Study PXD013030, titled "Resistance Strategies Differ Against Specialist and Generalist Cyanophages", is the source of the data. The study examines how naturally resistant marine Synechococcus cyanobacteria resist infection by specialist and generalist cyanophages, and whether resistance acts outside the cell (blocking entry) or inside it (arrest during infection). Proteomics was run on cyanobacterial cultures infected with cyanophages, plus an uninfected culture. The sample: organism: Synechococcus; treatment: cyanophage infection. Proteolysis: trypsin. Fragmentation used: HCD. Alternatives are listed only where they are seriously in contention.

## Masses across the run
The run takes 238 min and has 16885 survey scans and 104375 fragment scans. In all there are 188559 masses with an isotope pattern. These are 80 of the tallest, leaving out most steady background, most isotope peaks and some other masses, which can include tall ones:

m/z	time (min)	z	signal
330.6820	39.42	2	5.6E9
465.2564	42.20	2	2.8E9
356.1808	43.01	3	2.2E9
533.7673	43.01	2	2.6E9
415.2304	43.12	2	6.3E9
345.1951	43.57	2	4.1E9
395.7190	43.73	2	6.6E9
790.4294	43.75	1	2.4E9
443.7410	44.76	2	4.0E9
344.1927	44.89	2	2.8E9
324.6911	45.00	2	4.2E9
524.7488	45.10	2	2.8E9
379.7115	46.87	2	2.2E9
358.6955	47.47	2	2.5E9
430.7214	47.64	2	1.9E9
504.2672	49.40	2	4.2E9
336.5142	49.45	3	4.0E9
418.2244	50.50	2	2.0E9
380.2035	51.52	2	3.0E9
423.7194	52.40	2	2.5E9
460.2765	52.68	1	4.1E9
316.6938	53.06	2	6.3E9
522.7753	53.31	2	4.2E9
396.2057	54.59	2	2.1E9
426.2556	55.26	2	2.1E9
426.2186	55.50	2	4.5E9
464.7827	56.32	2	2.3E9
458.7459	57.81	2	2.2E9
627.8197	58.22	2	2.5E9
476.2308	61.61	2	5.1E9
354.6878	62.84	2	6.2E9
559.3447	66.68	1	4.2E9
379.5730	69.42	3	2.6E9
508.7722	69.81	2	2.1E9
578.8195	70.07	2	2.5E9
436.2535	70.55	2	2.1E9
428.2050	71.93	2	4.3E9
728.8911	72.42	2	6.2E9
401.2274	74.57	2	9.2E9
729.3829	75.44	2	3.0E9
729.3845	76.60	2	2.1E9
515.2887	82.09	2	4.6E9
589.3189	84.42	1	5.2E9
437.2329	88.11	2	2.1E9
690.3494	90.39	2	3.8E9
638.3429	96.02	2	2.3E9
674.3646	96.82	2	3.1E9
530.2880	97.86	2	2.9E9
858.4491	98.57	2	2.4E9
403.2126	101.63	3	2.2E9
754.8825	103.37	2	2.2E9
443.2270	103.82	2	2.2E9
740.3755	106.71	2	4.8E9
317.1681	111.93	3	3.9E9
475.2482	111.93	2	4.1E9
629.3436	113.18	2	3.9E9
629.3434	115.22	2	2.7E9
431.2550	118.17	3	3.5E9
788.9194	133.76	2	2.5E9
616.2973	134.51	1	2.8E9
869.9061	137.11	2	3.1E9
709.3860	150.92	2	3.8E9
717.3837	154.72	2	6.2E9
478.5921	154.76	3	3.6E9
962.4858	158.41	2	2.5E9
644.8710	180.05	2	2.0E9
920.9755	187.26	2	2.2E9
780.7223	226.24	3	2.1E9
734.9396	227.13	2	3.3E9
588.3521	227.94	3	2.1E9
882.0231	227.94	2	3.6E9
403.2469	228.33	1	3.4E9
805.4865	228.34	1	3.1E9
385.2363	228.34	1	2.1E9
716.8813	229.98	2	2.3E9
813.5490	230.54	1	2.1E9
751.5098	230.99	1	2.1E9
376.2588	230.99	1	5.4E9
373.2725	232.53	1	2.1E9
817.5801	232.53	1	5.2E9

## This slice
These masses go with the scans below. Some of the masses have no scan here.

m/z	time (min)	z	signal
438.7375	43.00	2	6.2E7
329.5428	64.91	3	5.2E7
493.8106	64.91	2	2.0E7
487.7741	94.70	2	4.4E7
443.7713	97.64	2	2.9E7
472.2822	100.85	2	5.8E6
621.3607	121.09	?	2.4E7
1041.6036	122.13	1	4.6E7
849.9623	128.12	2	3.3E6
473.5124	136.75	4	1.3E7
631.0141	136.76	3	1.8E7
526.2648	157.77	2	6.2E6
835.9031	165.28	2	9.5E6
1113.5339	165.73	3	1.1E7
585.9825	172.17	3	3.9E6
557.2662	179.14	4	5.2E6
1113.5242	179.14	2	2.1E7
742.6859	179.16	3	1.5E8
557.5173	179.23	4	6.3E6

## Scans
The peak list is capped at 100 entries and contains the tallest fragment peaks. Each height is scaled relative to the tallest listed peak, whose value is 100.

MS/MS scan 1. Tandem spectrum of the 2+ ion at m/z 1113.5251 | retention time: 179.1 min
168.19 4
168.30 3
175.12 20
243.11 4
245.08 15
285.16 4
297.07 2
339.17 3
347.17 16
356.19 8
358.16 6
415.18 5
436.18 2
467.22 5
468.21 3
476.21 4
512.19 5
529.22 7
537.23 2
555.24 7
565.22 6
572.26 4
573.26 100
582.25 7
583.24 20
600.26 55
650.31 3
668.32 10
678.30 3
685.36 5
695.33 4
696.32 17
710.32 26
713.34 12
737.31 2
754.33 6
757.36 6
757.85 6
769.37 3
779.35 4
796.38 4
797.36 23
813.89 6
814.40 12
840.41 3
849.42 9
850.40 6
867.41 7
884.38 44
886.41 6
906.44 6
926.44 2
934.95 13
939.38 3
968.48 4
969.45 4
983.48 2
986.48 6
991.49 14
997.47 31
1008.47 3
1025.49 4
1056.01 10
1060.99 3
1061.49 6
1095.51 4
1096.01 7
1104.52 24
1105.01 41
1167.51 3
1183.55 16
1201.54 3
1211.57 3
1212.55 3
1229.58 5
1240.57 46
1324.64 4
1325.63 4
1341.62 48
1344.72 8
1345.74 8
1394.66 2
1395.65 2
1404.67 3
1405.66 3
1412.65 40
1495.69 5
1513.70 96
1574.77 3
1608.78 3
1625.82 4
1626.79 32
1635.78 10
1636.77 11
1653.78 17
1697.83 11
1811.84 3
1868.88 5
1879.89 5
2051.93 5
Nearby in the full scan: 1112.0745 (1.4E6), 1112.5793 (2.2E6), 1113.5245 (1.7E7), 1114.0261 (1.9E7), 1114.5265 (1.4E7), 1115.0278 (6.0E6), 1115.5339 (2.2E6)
What each peak is: 175.12 y1 +R | 347.17 y3 +GD | 476.21 y4 +E | 573.26 y5 +P | 710.32 y6 +H | 797.36 y7 +S | 884.38 y8 +S | 997.47 y9 +L | 1183.55 y10 +W | 1240.57 y11 +G | 1341.62 y12 +T | 1412.65 y13 +A | 1513.70 y14 +T | 757.36 y14^2 | 1626.79 y15 +I | 813.89 y15^2 | 1697.83 y16 +A | 849.42 y16^2 | 906.44 y17^2 +N | 1868.88 y18 +G | 934.95 y18^2 | 991.49 y19^2 +L | 1056.01 y20^2 +E | 245.08 b2 +DE | 358.16 b3 +L | 415.18 b4 +G | 529.22 b5 +N | 600.26 b6 +A | 713.34 b7 +I | 814.40 b8 +T | 986.48 b10 +AT | 1229.58 b12 +GW | 1653.78 b16 | 1879.89 b18 +PE | 2051.93 b20 +GD | 1495.69 y14-H2O | 1608.78 y15-H2O | 840.41 y16-H2O^2 | 926.44 y18-NH3^2 | 512.19 b5-NH3 | 582.25 b6-H2O | 583.24 b6-NH3 | 695.33 b7-H2O | 696.32 b7-NH3 | 796.38 b8-H2O | 867.41 b9-H2O | 969.45 b10-NH3 | 1025.49 b11-H2O | 1211.57 b12-H2O | 1212.55 b12-NH3 | 1325.63 b13-NH3 | 1635.78 b16-H2O | 1636.77 b16-NH3 | 572.26 a6 | 1104.52 prec-H2O^2 | 1105.01 prec-NH3^2 | 243.11 int GNA | 285.16 int LGN | 356.19 int LGNA | 757.85 y14^2 isotope
Top candidate: DELGNAITATGWLSSHPEGDR (prob. 99%)

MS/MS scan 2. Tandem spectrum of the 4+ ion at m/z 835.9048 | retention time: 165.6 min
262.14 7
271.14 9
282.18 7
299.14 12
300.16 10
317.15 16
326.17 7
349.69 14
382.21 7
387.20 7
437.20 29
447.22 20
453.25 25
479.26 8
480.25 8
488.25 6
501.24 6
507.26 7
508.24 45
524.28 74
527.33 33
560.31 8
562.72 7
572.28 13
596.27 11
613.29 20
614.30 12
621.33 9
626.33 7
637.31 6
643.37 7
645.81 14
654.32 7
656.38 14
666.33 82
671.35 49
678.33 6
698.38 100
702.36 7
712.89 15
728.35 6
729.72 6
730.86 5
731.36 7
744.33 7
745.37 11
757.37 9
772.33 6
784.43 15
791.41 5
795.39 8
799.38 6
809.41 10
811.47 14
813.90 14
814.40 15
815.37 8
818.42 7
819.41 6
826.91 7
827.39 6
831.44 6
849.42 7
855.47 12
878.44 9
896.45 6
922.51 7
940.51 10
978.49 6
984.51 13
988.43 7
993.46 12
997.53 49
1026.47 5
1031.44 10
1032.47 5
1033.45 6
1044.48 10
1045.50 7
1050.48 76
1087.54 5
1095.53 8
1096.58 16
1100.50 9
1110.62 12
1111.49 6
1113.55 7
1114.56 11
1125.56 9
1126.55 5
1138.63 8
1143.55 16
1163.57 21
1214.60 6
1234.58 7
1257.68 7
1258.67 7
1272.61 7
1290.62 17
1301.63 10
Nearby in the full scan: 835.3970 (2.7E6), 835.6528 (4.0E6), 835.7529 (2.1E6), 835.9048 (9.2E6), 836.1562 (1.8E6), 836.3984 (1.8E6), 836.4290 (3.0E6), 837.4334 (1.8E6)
What each peak is: 527.33 y5 | 656.38 y6 +E | 784.43 y7 +Q | 855.47 y8 +A | 984.51 y9 +E | 1113.55 y10 +E | 1214.60 y11 +T | 1301.63 y12 +S | 813.90 y15^2 +PEV | 849.42 y16^2 +A | 271.14 b3 +AAQ | 613.29 b6 +DNL | 809.41 b8 +PV | 922.51 b9 +L | 1095.53 y10-H2O | 596.27 b6-NH3 | 791.41 b8-H2O | 814.40 y15^2 isotope | 1114.56 y10 isotope
Top candidate: AAQDNLPVLSDTDATEAPEVSTEEAQEPALAR selected as M+2 (prob. 90%)

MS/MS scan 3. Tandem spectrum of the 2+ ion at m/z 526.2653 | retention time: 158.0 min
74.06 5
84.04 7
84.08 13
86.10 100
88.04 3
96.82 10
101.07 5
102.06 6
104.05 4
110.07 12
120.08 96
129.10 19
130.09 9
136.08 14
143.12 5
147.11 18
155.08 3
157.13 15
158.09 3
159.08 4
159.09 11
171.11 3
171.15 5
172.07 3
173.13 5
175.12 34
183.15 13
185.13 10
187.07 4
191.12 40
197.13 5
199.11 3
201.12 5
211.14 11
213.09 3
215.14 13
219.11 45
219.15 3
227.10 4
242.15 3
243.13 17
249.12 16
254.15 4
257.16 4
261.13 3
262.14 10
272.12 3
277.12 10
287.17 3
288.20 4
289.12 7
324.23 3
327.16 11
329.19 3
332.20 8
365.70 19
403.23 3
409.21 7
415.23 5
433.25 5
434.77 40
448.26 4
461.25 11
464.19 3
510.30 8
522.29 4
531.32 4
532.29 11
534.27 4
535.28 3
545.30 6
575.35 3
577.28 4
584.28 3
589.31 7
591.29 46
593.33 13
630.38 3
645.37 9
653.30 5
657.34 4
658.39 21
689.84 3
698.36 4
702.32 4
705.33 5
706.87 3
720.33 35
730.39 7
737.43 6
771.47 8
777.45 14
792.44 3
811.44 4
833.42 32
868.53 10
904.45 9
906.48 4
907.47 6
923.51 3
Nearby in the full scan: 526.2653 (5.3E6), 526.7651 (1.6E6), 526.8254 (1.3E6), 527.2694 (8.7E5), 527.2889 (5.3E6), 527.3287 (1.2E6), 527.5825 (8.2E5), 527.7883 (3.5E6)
What each peak is: 175.12 y1 +R | 403.23 y3 +LD | 534.27 y4 +M | 591.29 y5 +G | 720.33 y6 +E | 833.42 y7 +L | 904.45 y8 +A | 219.11 b2 +FA | 332.20 b3 +L | 158.09 y1-NH3 | 191.12 a2 | 157.13 int AL-CO | 159.08 int EG-CO | 185.13 int AL | 187.07 int EG | 215.14 int LE-CO | 243.13 int LE | 84.04 immonium E-H2O | 86.10 immonium L/I | 88.04 immonium D | 102.06 immonium E | 104.05 immonium M | 120.08 immonium F
Top candidate: FALEGMLDR (prob. 99%)

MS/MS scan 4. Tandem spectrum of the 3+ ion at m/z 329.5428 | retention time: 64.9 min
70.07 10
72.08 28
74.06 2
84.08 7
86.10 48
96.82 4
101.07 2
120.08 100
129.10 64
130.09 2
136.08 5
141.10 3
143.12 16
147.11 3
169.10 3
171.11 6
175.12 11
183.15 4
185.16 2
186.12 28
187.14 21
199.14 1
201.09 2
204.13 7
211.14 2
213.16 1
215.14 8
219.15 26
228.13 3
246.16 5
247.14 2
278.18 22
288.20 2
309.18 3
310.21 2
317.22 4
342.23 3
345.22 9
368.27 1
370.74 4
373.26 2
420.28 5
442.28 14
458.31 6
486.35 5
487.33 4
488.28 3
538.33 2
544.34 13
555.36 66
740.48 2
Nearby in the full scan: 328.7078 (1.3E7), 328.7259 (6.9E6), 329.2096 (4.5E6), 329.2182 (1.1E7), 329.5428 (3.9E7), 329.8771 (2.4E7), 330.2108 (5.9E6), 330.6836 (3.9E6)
What each peak is: 175.12 y1 +R | 246.16 y2 +A | 345.22 y3 +V | 458.31 y4 +L | 555.36 y5 +P | 278.18 y5^2 | 342.23 y6^2 +K | 740.48 y7 +G | 370.74 y7^2 | 420.28 y8^2 +V | 247.14 b2 +FV | 538.33 y5-NH3 | 219.15 a2 | 143.12 int VA-CO | 171.11 int VA | 183.15 int PL-CO | 185.16 int LV-CO | 186.12 int GK | 211.14 int PL | 213.16 int LV | 310.21 int PLV | 70.07 immonium P | 72.08 immonium V | 84.08 immonium K-NH3 | 86.10 immonium L/I | 120.08 immonium F
Top candidate: FVGKPLVAR (prob. 99%)

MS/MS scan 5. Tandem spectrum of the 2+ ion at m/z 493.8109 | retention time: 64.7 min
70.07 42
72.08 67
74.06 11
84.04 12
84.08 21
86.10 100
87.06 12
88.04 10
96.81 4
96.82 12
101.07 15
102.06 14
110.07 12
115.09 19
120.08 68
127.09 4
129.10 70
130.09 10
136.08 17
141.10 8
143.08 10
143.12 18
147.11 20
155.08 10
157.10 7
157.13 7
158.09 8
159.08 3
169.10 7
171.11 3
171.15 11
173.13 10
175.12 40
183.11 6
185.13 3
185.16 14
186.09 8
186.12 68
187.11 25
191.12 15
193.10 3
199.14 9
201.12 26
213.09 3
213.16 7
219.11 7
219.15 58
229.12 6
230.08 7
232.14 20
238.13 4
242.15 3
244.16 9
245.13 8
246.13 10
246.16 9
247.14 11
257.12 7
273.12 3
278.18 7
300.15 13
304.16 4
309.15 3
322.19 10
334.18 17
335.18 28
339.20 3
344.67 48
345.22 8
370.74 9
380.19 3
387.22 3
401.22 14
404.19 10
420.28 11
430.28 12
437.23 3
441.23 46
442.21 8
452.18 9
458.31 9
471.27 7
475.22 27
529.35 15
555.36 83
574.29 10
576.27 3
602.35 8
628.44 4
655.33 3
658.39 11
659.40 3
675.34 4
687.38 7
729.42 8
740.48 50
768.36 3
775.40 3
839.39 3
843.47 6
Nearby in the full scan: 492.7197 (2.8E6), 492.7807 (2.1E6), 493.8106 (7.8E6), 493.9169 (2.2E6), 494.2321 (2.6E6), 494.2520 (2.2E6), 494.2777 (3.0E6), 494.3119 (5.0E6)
Same neutral mass as scan 4, at another charge and at about the same time. Recurring here: scan 4's y2, y3, y4, y5, y5^2, y7, y7^2 and y8^2.
What each peak is: 175.12 y1 +R | 246.16 y2 +A | 345.22 y3 +V | 458.31 y4 +L | 555.36 y5 +P | 278.18 y5^2 | 740.48 y7 +GK | 370.74 y7^2 | 420.28 y8^2 +V | 247.14 b2 +FV | 304.16 b3 +G | 158.09 y1-NH3 | 219.15 a2 | 70.07 immonium P | 72.08 immonium V | 84.08 immonium K-NH3 | 86.10 immonium L/I | 120.08 immonium F
Top candidate: FVGKPLVAR (prob. 99%)

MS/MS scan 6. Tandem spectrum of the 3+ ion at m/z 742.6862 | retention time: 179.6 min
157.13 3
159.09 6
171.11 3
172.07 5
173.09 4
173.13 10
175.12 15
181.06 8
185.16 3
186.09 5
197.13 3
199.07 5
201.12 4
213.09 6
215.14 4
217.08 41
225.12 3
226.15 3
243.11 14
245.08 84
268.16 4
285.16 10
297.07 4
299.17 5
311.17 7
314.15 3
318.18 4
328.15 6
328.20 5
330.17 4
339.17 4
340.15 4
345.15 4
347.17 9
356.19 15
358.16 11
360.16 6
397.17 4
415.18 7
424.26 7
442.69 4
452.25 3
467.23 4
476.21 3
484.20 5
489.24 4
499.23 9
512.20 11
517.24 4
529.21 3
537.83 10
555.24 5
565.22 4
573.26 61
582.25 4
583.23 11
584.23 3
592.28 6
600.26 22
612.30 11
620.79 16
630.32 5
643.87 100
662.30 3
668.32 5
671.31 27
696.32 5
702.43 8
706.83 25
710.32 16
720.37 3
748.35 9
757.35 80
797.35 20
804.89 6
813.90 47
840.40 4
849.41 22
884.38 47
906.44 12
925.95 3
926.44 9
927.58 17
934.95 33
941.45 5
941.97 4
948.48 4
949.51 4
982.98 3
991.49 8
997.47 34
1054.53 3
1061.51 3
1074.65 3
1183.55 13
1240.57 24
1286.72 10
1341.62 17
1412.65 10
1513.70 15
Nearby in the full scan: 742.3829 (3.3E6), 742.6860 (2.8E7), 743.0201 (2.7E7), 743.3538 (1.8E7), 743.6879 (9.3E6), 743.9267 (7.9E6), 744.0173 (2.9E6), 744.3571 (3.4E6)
The same neutral mass as scan 1, in a different charge state. Recurring here: that scan's y13, y14, y14^2, y15^2, y16^2, y17^2, y18^2 and y19^2.
What each peak is: 175.12 y1 +R | 347.17 y3 +GD | 476.21 y4 +E | 573.26 y5 +P | 710.32 y6 +H | 797.35 y7 +S | 884.38 y8 +S | 442.69 y8^2 | 997.47 y9 +L | 499.23 y9^2 | 1183.55 y10 +W | 592.28 y10^2 | 1240.57 y11 +G | 620.79 y11^2 | 1341.62 y12 +T | 671.31 y12^2 | 1412.65 y13 +A | 706.83 y13^2 | 1513.70 y14 +T | 757.35 y14^2 | 813.90 y15^2 +I | 849.41 y16^2 +A | 906.44 y17^2 +N | 934.95 y18^2 +G | 991.49 y19^2 +L | 245.08 b2 +DE | 358.16 b3 +L | 415.18 b4 +G | 600.26 b6 +NA | 662.30 y12-H2O^2 | 748.35 y14-H2O^2 | 804.89 y15-H2O^2 | 840.40 y16-H2O^2 | 925.95 y18-H2O^2 | 926.44 y18-NH3^2 | 982.98 y19-NH3^2 | 340.15 b3-H2O | 397.17 b4-H2O | 512.20 b5-NH3 | 582.25 b6-H2O | 583.23 b6-NH3 | 696.32 b7-NH3 | 217.08 a2 | 330.17 a3 | 171.11 int LG | 172.07 int GN | 173.09 int TA | 173.13 int LS-CO | 186.09 int NA | 197.13 int IT-H2O | 201.12 int LS | 215.14 int IT | 243.11 int GNA | 285.16 int LGN | 299.17 int NAI | 345.15 int TGW | 356.19 int LGNA | 159.09 immonium W
Top candidate: DELGNAITATGWLSSHPEGDR (prob. 99%)

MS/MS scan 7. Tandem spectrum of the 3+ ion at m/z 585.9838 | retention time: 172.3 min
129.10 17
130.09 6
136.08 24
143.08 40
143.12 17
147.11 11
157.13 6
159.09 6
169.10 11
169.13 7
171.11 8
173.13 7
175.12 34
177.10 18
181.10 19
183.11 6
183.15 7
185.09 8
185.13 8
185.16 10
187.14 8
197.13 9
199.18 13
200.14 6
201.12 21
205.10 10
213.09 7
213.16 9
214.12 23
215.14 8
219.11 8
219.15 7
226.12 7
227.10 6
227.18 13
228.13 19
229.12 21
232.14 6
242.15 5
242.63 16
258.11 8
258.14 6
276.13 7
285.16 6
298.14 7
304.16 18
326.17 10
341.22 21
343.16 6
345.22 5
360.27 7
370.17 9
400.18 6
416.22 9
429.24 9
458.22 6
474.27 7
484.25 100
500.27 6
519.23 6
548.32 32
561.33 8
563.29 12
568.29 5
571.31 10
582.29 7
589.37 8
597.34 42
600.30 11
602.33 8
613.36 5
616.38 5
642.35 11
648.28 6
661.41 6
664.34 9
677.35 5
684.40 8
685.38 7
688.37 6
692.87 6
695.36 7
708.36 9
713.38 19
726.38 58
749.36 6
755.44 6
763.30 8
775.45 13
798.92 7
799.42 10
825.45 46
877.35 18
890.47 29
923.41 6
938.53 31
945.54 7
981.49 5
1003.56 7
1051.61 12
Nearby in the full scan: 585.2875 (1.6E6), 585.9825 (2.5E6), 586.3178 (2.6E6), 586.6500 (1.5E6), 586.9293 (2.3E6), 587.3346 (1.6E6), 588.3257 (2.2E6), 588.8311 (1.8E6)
What each peak is: 175.12 y1 +R | 474.27 y4 +ALD | 684.40 y6 +LP | 799.42 y7 +D | 500.27 y9^2 +SL | 692.87 y13^2 | 258.11 b3 +AGE | 458.22 b5 +LS | 571.31 b6 +L
Top candidate: AGELSLGQSLDLPALDR selected as M+1 (prob. 75%)

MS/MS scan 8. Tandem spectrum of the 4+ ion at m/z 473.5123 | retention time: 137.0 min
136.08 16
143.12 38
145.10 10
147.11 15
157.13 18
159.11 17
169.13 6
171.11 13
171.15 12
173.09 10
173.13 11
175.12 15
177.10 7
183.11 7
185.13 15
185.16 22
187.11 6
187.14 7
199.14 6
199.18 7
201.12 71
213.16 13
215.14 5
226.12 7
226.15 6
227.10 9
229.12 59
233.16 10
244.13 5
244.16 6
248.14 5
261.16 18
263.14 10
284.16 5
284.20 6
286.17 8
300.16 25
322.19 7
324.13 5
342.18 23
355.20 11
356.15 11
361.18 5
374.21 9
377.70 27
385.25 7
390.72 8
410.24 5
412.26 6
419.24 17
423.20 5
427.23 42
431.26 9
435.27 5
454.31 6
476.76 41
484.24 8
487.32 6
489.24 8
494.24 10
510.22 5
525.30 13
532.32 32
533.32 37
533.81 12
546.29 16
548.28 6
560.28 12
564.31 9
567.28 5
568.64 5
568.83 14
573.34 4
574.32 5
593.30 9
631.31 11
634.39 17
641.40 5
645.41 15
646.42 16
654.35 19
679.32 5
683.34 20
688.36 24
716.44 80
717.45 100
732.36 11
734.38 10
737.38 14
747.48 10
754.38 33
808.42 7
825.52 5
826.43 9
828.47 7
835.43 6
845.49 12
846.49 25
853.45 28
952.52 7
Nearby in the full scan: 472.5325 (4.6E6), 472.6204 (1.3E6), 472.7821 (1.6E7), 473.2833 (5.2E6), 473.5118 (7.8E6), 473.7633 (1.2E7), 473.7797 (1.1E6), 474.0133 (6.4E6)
What each peak is: 147.11 y1 +K | 261.16 y2 +N | 431.26 y4 +AV | 546.29 y5 +D | 683.34 y6 +H | 342.18 y6^2 | 754.38 y7 +A | 377.70 y7^2 | 853.45 y8 +V | 427.23 y8^2 | 952.52 y9 +V | 476.76 y9^2 | 568.83 y11^2 +AL | 574.32 y16^3 | 171.11 b2 +GL | 525.30 b5 +KPE | 654.35 b6 +E | 826.43 b8 +TA | 244.13 y2-NH3 | 835.43 y8-H2O | 737.38 b7-H2O | 808.42 b8-H2O | 143.12 a2 | 284.20 int ALV | 324.13 int AHD | 355.20 int KPE | 356.15 int PEE | 385.25 int TALV | 423.20 int VAHD | 484.24 int KPEE
Top candidate: GLKPEETALVVAHDAVNK (prob. 99%)

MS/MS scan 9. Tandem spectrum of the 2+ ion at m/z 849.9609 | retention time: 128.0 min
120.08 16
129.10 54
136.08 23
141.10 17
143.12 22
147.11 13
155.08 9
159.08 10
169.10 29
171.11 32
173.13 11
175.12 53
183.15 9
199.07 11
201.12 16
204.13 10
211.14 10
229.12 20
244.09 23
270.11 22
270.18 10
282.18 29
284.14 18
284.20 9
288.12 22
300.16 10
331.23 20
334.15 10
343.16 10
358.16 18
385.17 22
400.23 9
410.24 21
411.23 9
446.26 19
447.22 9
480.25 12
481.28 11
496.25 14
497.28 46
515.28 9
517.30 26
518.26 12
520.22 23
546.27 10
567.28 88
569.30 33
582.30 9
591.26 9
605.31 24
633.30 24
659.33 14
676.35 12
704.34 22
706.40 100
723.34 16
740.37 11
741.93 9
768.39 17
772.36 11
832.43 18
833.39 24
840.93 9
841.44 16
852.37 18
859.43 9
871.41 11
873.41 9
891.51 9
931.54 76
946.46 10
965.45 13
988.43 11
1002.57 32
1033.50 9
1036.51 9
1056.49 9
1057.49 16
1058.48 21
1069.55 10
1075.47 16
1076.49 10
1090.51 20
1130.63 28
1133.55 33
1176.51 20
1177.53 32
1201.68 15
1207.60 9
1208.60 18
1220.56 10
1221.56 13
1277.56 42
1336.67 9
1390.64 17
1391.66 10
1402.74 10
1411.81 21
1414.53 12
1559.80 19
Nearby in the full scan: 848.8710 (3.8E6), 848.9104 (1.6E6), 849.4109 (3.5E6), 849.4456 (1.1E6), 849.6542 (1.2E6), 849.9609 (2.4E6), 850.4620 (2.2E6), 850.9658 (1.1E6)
What each peak is: 175.12 y1 +R | 931.54 y8 | 1002.57 y9 +A | 1130.63 y10 +Q | 1201.68 y11 +A | 1411.81 y13 +PL | 706.40 y13^2 | 741.93 y14^2 +A | 288.12 b3 +[Acetyl]-SSA | 385.17 b4 +P | 569.30 b6 +LA | 768.39 b8 +QA | 199.07 b2-H2O | 270.11 b3-H2O | 480.25 b5-H2O | 841.44 prec-NH3^2 | 282.18 int APL | 410.24 int PLAQ | 481.28 int PLAQA | 136.08 immonium Y
Top candidate: [Acetyl]-SSAPLAQAPKPSLAYR (prob. 98%)

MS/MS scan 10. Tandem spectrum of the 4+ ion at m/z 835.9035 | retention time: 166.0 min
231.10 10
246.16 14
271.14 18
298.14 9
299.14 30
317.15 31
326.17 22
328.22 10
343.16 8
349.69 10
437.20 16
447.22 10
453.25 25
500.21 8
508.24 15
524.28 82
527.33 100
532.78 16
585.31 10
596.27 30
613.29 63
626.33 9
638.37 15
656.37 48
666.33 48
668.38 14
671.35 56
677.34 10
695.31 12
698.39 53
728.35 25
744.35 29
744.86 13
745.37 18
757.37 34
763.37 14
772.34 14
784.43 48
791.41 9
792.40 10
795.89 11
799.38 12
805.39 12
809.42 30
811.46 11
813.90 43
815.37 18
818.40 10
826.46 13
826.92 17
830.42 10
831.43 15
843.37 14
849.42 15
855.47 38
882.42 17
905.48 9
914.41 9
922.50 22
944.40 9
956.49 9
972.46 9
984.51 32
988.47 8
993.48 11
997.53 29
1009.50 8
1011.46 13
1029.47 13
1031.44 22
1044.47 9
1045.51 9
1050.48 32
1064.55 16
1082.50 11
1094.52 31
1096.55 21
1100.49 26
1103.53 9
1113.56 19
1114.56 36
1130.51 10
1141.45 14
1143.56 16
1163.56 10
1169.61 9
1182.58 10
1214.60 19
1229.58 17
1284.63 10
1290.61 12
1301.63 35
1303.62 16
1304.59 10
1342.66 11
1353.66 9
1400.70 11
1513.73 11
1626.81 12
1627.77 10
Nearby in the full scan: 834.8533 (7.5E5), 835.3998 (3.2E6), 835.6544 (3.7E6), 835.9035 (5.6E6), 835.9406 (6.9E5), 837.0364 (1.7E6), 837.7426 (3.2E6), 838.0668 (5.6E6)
What each peak is: 246.16 y2 +AR | 527.33 y5 +PAL | 656.37 y6 +E | 784.43 y7 +Q | 855.47 y8 +A | 984.51 y9 +E | 1113.56 y10 +E | 1214.60 y11 +T | 1301.63 y12 +S | 1400.70 y13 +V | 1626.81 y15 +PE | 813.90 y15^2 | 849.42 y16^2 +A | 271.14 b3 +AAQ | 500.21 b5 +DN | 613.29 b6 +L | 809.42 b8 +PV | 922.50 b9 +L | 638.37 y6-H2O | 805.39 y15-NH3^2 | 596.27 b6-NH3 | 791.41 b8-H2O | 905.48 b9-NH3 | 298.14 int EAP | 326.17 int PEV | 343.16 int DNL | 1114.56 y10 isotope
Top candidate: AAQDNLPVLSDTDATEAPEVSTEEAQEPALAR selected as M+2 (prob. 99%)

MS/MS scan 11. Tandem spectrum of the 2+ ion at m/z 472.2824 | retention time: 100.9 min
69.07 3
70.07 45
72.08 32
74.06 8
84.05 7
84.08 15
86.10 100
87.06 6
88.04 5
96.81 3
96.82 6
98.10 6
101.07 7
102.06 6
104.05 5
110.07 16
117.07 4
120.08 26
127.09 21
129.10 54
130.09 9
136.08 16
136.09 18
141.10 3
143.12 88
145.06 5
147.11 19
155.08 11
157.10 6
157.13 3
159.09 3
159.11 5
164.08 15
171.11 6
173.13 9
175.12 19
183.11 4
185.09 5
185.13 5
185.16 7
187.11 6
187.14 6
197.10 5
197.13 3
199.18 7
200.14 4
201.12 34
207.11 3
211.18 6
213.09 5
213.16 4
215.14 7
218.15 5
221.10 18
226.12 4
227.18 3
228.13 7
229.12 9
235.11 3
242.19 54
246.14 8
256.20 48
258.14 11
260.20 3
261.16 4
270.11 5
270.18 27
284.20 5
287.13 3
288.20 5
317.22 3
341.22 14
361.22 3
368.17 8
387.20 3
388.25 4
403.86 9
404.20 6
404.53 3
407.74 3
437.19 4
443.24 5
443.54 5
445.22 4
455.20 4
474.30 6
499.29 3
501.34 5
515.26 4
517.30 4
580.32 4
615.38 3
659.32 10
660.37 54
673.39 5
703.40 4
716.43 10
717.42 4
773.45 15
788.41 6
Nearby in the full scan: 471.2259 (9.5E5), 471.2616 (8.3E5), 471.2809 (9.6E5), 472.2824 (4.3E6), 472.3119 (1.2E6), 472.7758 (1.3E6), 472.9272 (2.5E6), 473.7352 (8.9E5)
What each peak is: 175.12 y1 +R | 361.22 y3 +VS | 474.30 y4 +I | 660.37 y6 +GE | 773.45 y7 +L | 171.11 b1 +[Carbamidomethyl]-L | 284.20 b2 +L | 341.22 b3 +G | 143.12 a1 | 256.20 a2 | 72.08 immonium V | 84.05 immonium E-H2O | 86.10 immonium L/I | 102.06 immonium E
Top candidate: [Carbamidomethyl]-LLGEIVSR (prob. 50%)

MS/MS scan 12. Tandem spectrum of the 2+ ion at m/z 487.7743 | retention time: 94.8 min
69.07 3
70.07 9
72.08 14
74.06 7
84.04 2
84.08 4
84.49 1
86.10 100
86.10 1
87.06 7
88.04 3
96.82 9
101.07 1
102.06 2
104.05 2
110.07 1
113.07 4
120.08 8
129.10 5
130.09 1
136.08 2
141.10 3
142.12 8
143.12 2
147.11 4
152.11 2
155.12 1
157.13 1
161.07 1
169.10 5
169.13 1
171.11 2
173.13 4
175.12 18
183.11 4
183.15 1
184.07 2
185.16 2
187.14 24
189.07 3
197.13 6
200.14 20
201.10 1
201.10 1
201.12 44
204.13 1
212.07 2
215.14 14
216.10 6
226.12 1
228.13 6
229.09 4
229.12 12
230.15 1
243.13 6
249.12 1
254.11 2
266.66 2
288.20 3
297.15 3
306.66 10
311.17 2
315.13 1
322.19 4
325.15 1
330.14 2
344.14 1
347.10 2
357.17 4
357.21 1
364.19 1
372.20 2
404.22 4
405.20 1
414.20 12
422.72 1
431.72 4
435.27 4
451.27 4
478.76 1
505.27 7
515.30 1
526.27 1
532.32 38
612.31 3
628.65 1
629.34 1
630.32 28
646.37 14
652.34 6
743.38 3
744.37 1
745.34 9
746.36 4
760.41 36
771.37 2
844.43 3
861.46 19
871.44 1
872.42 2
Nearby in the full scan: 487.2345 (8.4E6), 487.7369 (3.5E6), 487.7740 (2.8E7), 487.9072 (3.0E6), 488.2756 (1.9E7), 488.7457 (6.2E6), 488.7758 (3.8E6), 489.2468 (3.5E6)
What each peak is: 175.12 y1 +R | 322.19 y2 +F | 435.27 y3 +I | 532.32 y4 +P | 266.66 y4^2 | 646.37 y5 +N | 760.41 y6 +N | 861.46 y7 +T | 215.14 b2 +IT | 515.30 y4-NH3 | 629.34 y5-NH3 | 743.38 y6-NH3 | 372.20 y6-NH3^2 | 844.43 y7-NH3 | 422.72 y7-NH3^2 | 197.13 b2-H2O | 311.17 b3-H2O | 187.14 a2 | 478.76 prec-H2O^2 | 201.10 int NN-CO | 216.10 int TN | 229.09 int NN | 330.14 int TNN | 70.07 immonium P | 74.06 immonium T | 86.10 immonium L/I | 87.06 immonium N | 120.08 immonium F
Top candidate: ITNNPIFR (prob. 99%)

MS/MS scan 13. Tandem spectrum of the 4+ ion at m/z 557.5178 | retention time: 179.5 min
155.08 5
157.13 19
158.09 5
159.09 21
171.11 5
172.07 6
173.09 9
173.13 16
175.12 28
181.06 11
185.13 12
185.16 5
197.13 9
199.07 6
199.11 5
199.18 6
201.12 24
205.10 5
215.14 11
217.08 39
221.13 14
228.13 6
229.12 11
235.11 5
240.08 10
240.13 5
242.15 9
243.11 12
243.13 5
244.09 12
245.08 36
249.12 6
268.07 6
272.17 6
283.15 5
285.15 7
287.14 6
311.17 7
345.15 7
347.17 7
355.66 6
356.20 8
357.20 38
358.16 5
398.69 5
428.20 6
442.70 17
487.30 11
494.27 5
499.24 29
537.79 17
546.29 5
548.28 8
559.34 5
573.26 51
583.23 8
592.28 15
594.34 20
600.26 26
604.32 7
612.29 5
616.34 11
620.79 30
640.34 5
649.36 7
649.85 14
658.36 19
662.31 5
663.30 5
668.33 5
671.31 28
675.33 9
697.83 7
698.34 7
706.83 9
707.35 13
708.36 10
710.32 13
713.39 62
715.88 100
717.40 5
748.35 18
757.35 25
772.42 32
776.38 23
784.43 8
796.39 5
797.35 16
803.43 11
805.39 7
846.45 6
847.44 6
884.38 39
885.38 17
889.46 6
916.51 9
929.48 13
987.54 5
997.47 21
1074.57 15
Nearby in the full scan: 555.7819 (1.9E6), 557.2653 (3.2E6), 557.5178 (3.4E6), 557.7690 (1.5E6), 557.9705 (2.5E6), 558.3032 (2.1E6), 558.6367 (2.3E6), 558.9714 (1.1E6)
What each peak is: 175.12 y1 +R | 347.17 y3 +GD | 573.26 y5 +PE | 287.14 y5^2 | 710.32 y6 +H | 355.66 y6^2 | 797.35 y7 +S | 884.38 y8 +S | 442.70 y8^2 | 997.47 y9 +L | 499.24 y9^2 | 592.28 y10^2 +W | 620.79 y11^2 +G | 671.31 y12^2 +T | 706.83 y13^2 +A | 757.35 y14^2 +T | 245.08 b2 +DE | 358.16 b3 +L | 600.26 b6 +GNA | 158.09 y1-NH3 | 662.31 y12-H2O^2 | 697.83 y13-H2O^2 | 748.35 y14-H2O^2 | 805.39 y15-NH3^2 | 583.23 b6-NH3 | 796.39 b8-H2O | 217.08 a2 | 243.11 int GNA | 285.15 int LGN | 345.15 int TGW | 159.09 immonium W
Top candidate: DELGNAITATGWLSSHPEGDR selected as M+1 (prob. 99%)

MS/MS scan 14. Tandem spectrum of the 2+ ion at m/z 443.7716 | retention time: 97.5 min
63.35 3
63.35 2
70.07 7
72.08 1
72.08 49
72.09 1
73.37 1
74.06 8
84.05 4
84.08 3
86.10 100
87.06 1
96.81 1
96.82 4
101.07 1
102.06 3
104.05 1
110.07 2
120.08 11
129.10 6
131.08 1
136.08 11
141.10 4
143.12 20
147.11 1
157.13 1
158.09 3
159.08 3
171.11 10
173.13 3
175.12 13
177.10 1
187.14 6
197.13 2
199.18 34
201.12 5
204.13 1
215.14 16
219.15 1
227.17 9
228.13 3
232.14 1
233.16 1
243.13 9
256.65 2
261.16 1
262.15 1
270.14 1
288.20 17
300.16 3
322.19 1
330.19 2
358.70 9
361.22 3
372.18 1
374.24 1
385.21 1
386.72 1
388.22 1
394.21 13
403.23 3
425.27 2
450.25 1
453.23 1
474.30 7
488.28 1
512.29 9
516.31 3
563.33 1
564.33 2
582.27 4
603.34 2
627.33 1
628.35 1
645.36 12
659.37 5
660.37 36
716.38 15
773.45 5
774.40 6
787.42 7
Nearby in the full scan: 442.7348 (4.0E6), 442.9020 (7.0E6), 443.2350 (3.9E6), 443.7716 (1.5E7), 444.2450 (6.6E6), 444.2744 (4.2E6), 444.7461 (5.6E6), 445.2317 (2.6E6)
What each peak is: 175.12 y1 +R | 262.15 y2 +S | 361.22 y3 +V | 474.30 y4 +I | 603.34 y5 +E | 660.37 y6 +G | 773.45 y7 +L | 227.17 b2 +LL | 158.09 y1-NH3 | 199.18 a2 | 143.12 int LG-CO | 171.11 int LG | 300.16 int LGE | 72.08 immonium V | 84.05 immonium E-H2O | 86.10 immonium L/I | 102.06 immonium E
Top candidate: LLGEIVSR (prob. 99%)
Likely co-fragmented peptide: LEELDIR, charge 2, m/z 444.25; its peaks: 243.13 b2 | 288.20 y2 | 372.18 b3 | 403.23 y3 | 516.31 y4 | 645.36 y5 | 774.40 y6

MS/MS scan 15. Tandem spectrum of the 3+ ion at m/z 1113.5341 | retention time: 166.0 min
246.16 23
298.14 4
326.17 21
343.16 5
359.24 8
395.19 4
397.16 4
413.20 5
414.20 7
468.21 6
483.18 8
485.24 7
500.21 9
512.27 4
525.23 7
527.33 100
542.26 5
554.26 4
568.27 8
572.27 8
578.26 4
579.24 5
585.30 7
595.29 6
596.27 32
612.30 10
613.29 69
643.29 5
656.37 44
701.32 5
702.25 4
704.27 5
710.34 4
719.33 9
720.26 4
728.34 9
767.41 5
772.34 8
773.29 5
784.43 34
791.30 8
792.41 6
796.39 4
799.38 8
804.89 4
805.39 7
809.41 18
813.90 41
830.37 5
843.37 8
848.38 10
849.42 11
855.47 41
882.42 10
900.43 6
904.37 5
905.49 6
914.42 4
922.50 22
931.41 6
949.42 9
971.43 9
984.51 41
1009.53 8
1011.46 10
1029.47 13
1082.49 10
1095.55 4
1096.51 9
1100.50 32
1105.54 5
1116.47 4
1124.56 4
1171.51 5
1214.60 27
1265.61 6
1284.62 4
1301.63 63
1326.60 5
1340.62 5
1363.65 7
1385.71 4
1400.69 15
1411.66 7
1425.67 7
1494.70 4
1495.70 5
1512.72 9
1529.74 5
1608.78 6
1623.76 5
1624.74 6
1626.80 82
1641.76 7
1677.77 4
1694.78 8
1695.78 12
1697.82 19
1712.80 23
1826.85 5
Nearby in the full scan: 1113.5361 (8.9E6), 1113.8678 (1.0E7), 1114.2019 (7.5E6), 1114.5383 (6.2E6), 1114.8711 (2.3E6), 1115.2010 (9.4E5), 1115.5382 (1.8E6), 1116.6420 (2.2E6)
What each peak is: 246.16 y2 +AR | 359.24 y3 +L | 527.33 y5 +PA | 656.37 y6 +E | 784.43 y7 +Q | 855.47 y8 +A | 984.51 y9 +E | 1214.60 y11 +TE | 1301.63 y12 +S | 1400.69 y13 +V | 1529.74 y14 +E | 1626.80 y15 +P | 813.90 y15^2 | 1697.82 y16 +A | 849.42 y16^2 | 1363.65 y26^2 | 500.21 b5 | 613.29 b6 +L | 710.34 b7 +P | 809.41 b8 +V | 922.50 b9 +L | 1009.53 b10 +S | 1124.56 b11 +D | 1340.62 b13 +TD | 1411.66 b14 +A | 1512.72 b15 +T | 1641.76 b16 +E | 1712.80 b17 +A | 767.41 y7-NH3 | 1095.55 y10-H2O | 1608.78 y15-H2O | 804.89 y15-H2O^2 | 805.39 y15-NH3^2 | 483.18 b5-NH3 | 595.29 b6-H2O | 596.27 b6-NH3 | 1494.70 b15-H2O | 1495.70 b15-NH3 | 1624.74 b16-NH3 | 1694.78 b17-H2O | 1695.78 b17-NH3 | 585.30 a6 | 298.14 int EAP | 326.17 int PEV | 343.16 int DNL | 413.20 int PEVS | 512.27 int PVLSD | 643.29 int PEVSTE
Top candidate: AAQDNLPVLSDTDATEAPEVSTEEAQEPALAR (prob. 99%)

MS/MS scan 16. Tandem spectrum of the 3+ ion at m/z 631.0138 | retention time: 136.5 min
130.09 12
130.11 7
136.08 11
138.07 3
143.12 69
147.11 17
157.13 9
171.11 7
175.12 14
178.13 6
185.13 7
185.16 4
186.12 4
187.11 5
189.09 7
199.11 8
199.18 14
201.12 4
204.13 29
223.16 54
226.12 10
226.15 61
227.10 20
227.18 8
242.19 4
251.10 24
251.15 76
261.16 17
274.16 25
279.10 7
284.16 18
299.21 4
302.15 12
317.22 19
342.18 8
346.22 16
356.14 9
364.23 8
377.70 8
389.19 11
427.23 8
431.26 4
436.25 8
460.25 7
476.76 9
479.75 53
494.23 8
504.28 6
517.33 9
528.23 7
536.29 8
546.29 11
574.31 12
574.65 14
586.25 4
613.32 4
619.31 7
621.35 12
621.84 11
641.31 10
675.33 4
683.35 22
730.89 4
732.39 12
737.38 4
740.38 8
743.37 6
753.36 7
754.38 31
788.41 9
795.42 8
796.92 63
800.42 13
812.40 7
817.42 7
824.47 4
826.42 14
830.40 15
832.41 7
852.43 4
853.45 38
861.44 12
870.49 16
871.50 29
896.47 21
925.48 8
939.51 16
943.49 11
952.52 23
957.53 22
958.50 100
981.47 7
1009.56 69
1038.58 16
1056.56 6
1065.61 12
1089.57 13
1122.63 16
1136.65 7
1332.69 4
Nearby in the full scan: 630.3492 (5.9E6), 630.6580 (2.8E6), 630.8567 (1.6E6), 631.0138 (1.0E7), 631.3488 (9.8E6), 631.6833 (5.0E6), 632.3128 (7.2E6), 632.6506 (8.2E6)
Same neutral mass as scan 8, at another charge. The peaks in common include that scan's y6^2, y7, y7^2, y8, y8^2, y9, y9^2 and y16^3.
What each peak is: 147.11 y1 +K | 261.16 y2 +N | 431.26 y4 +AV | 546.29 y5 +D | 683.35 y6 +H | 342.18 y6^2 | 754.38 y7 +A | 377.70 y7^2 | 853.45 y8 +V | 427.23 y8^2 | 952.52 y9 +V | 476.76 y9^2 | 1065.61 y10 +L | 1136.65 y11 +A | 796.92 y15^2 | 574.31 y16^3 +K | 171.11 b2 +GL | 299.21 b3 +K | 939.51 b9 | 1038.58 b10 +V | 730.89 b14^2 | 130.09 y1-NH3 | 737.38 b7-H2O | 143.12 a2 | 356.14 int PEE | 528.23 int PEETA | 641.31 int PEETAL | 574.65 y16^3 isotope
Top candidate: GLKPEETALVVAHDAVNK (prob. 99%)

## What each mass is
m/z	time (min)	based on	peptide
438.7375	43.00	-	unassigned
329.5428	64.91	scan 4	FVGKPLVAR
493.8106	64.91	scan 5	FVGKPLVAR
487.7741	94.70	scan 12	ITNNPIFR
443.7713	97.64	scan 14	LLGEIVSR
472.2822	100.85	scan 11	[Carbamidomethyl]-LLGEIVSR (uncertain)
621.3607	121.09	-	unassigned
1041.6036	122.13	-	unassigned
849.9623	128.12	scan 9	[Acetyl]-SSAPLAQAPKPSLAYR
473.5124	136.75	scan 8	GLKPEETALVVAHDAVNK
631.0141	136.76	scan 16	GLKPEETALVVAHDAVNK
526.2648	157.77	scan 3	FALEGMLDR
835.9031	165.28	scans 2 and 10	AAQDNLPVLSDTDATEAPEVSTEEAQEPALAR selected as M+2
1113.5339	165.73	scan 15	AAQDNLPVLSDTDATEAPEVSTEEAQEPALAR
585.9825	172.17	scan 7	AGELSLGQSLDLPALDR selected as M+1 (uncertain)
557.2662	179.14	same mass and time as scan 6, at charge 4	DELGNAITATGWLSSHPEGDR
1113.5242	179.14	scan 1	DELGNAITATGWLSSHPEGDR
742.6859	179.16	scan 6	DELGNAITATGWLSSHPEGDR
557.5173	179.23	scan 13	DELGNAITATGWLSSHPEGDR selected as M+1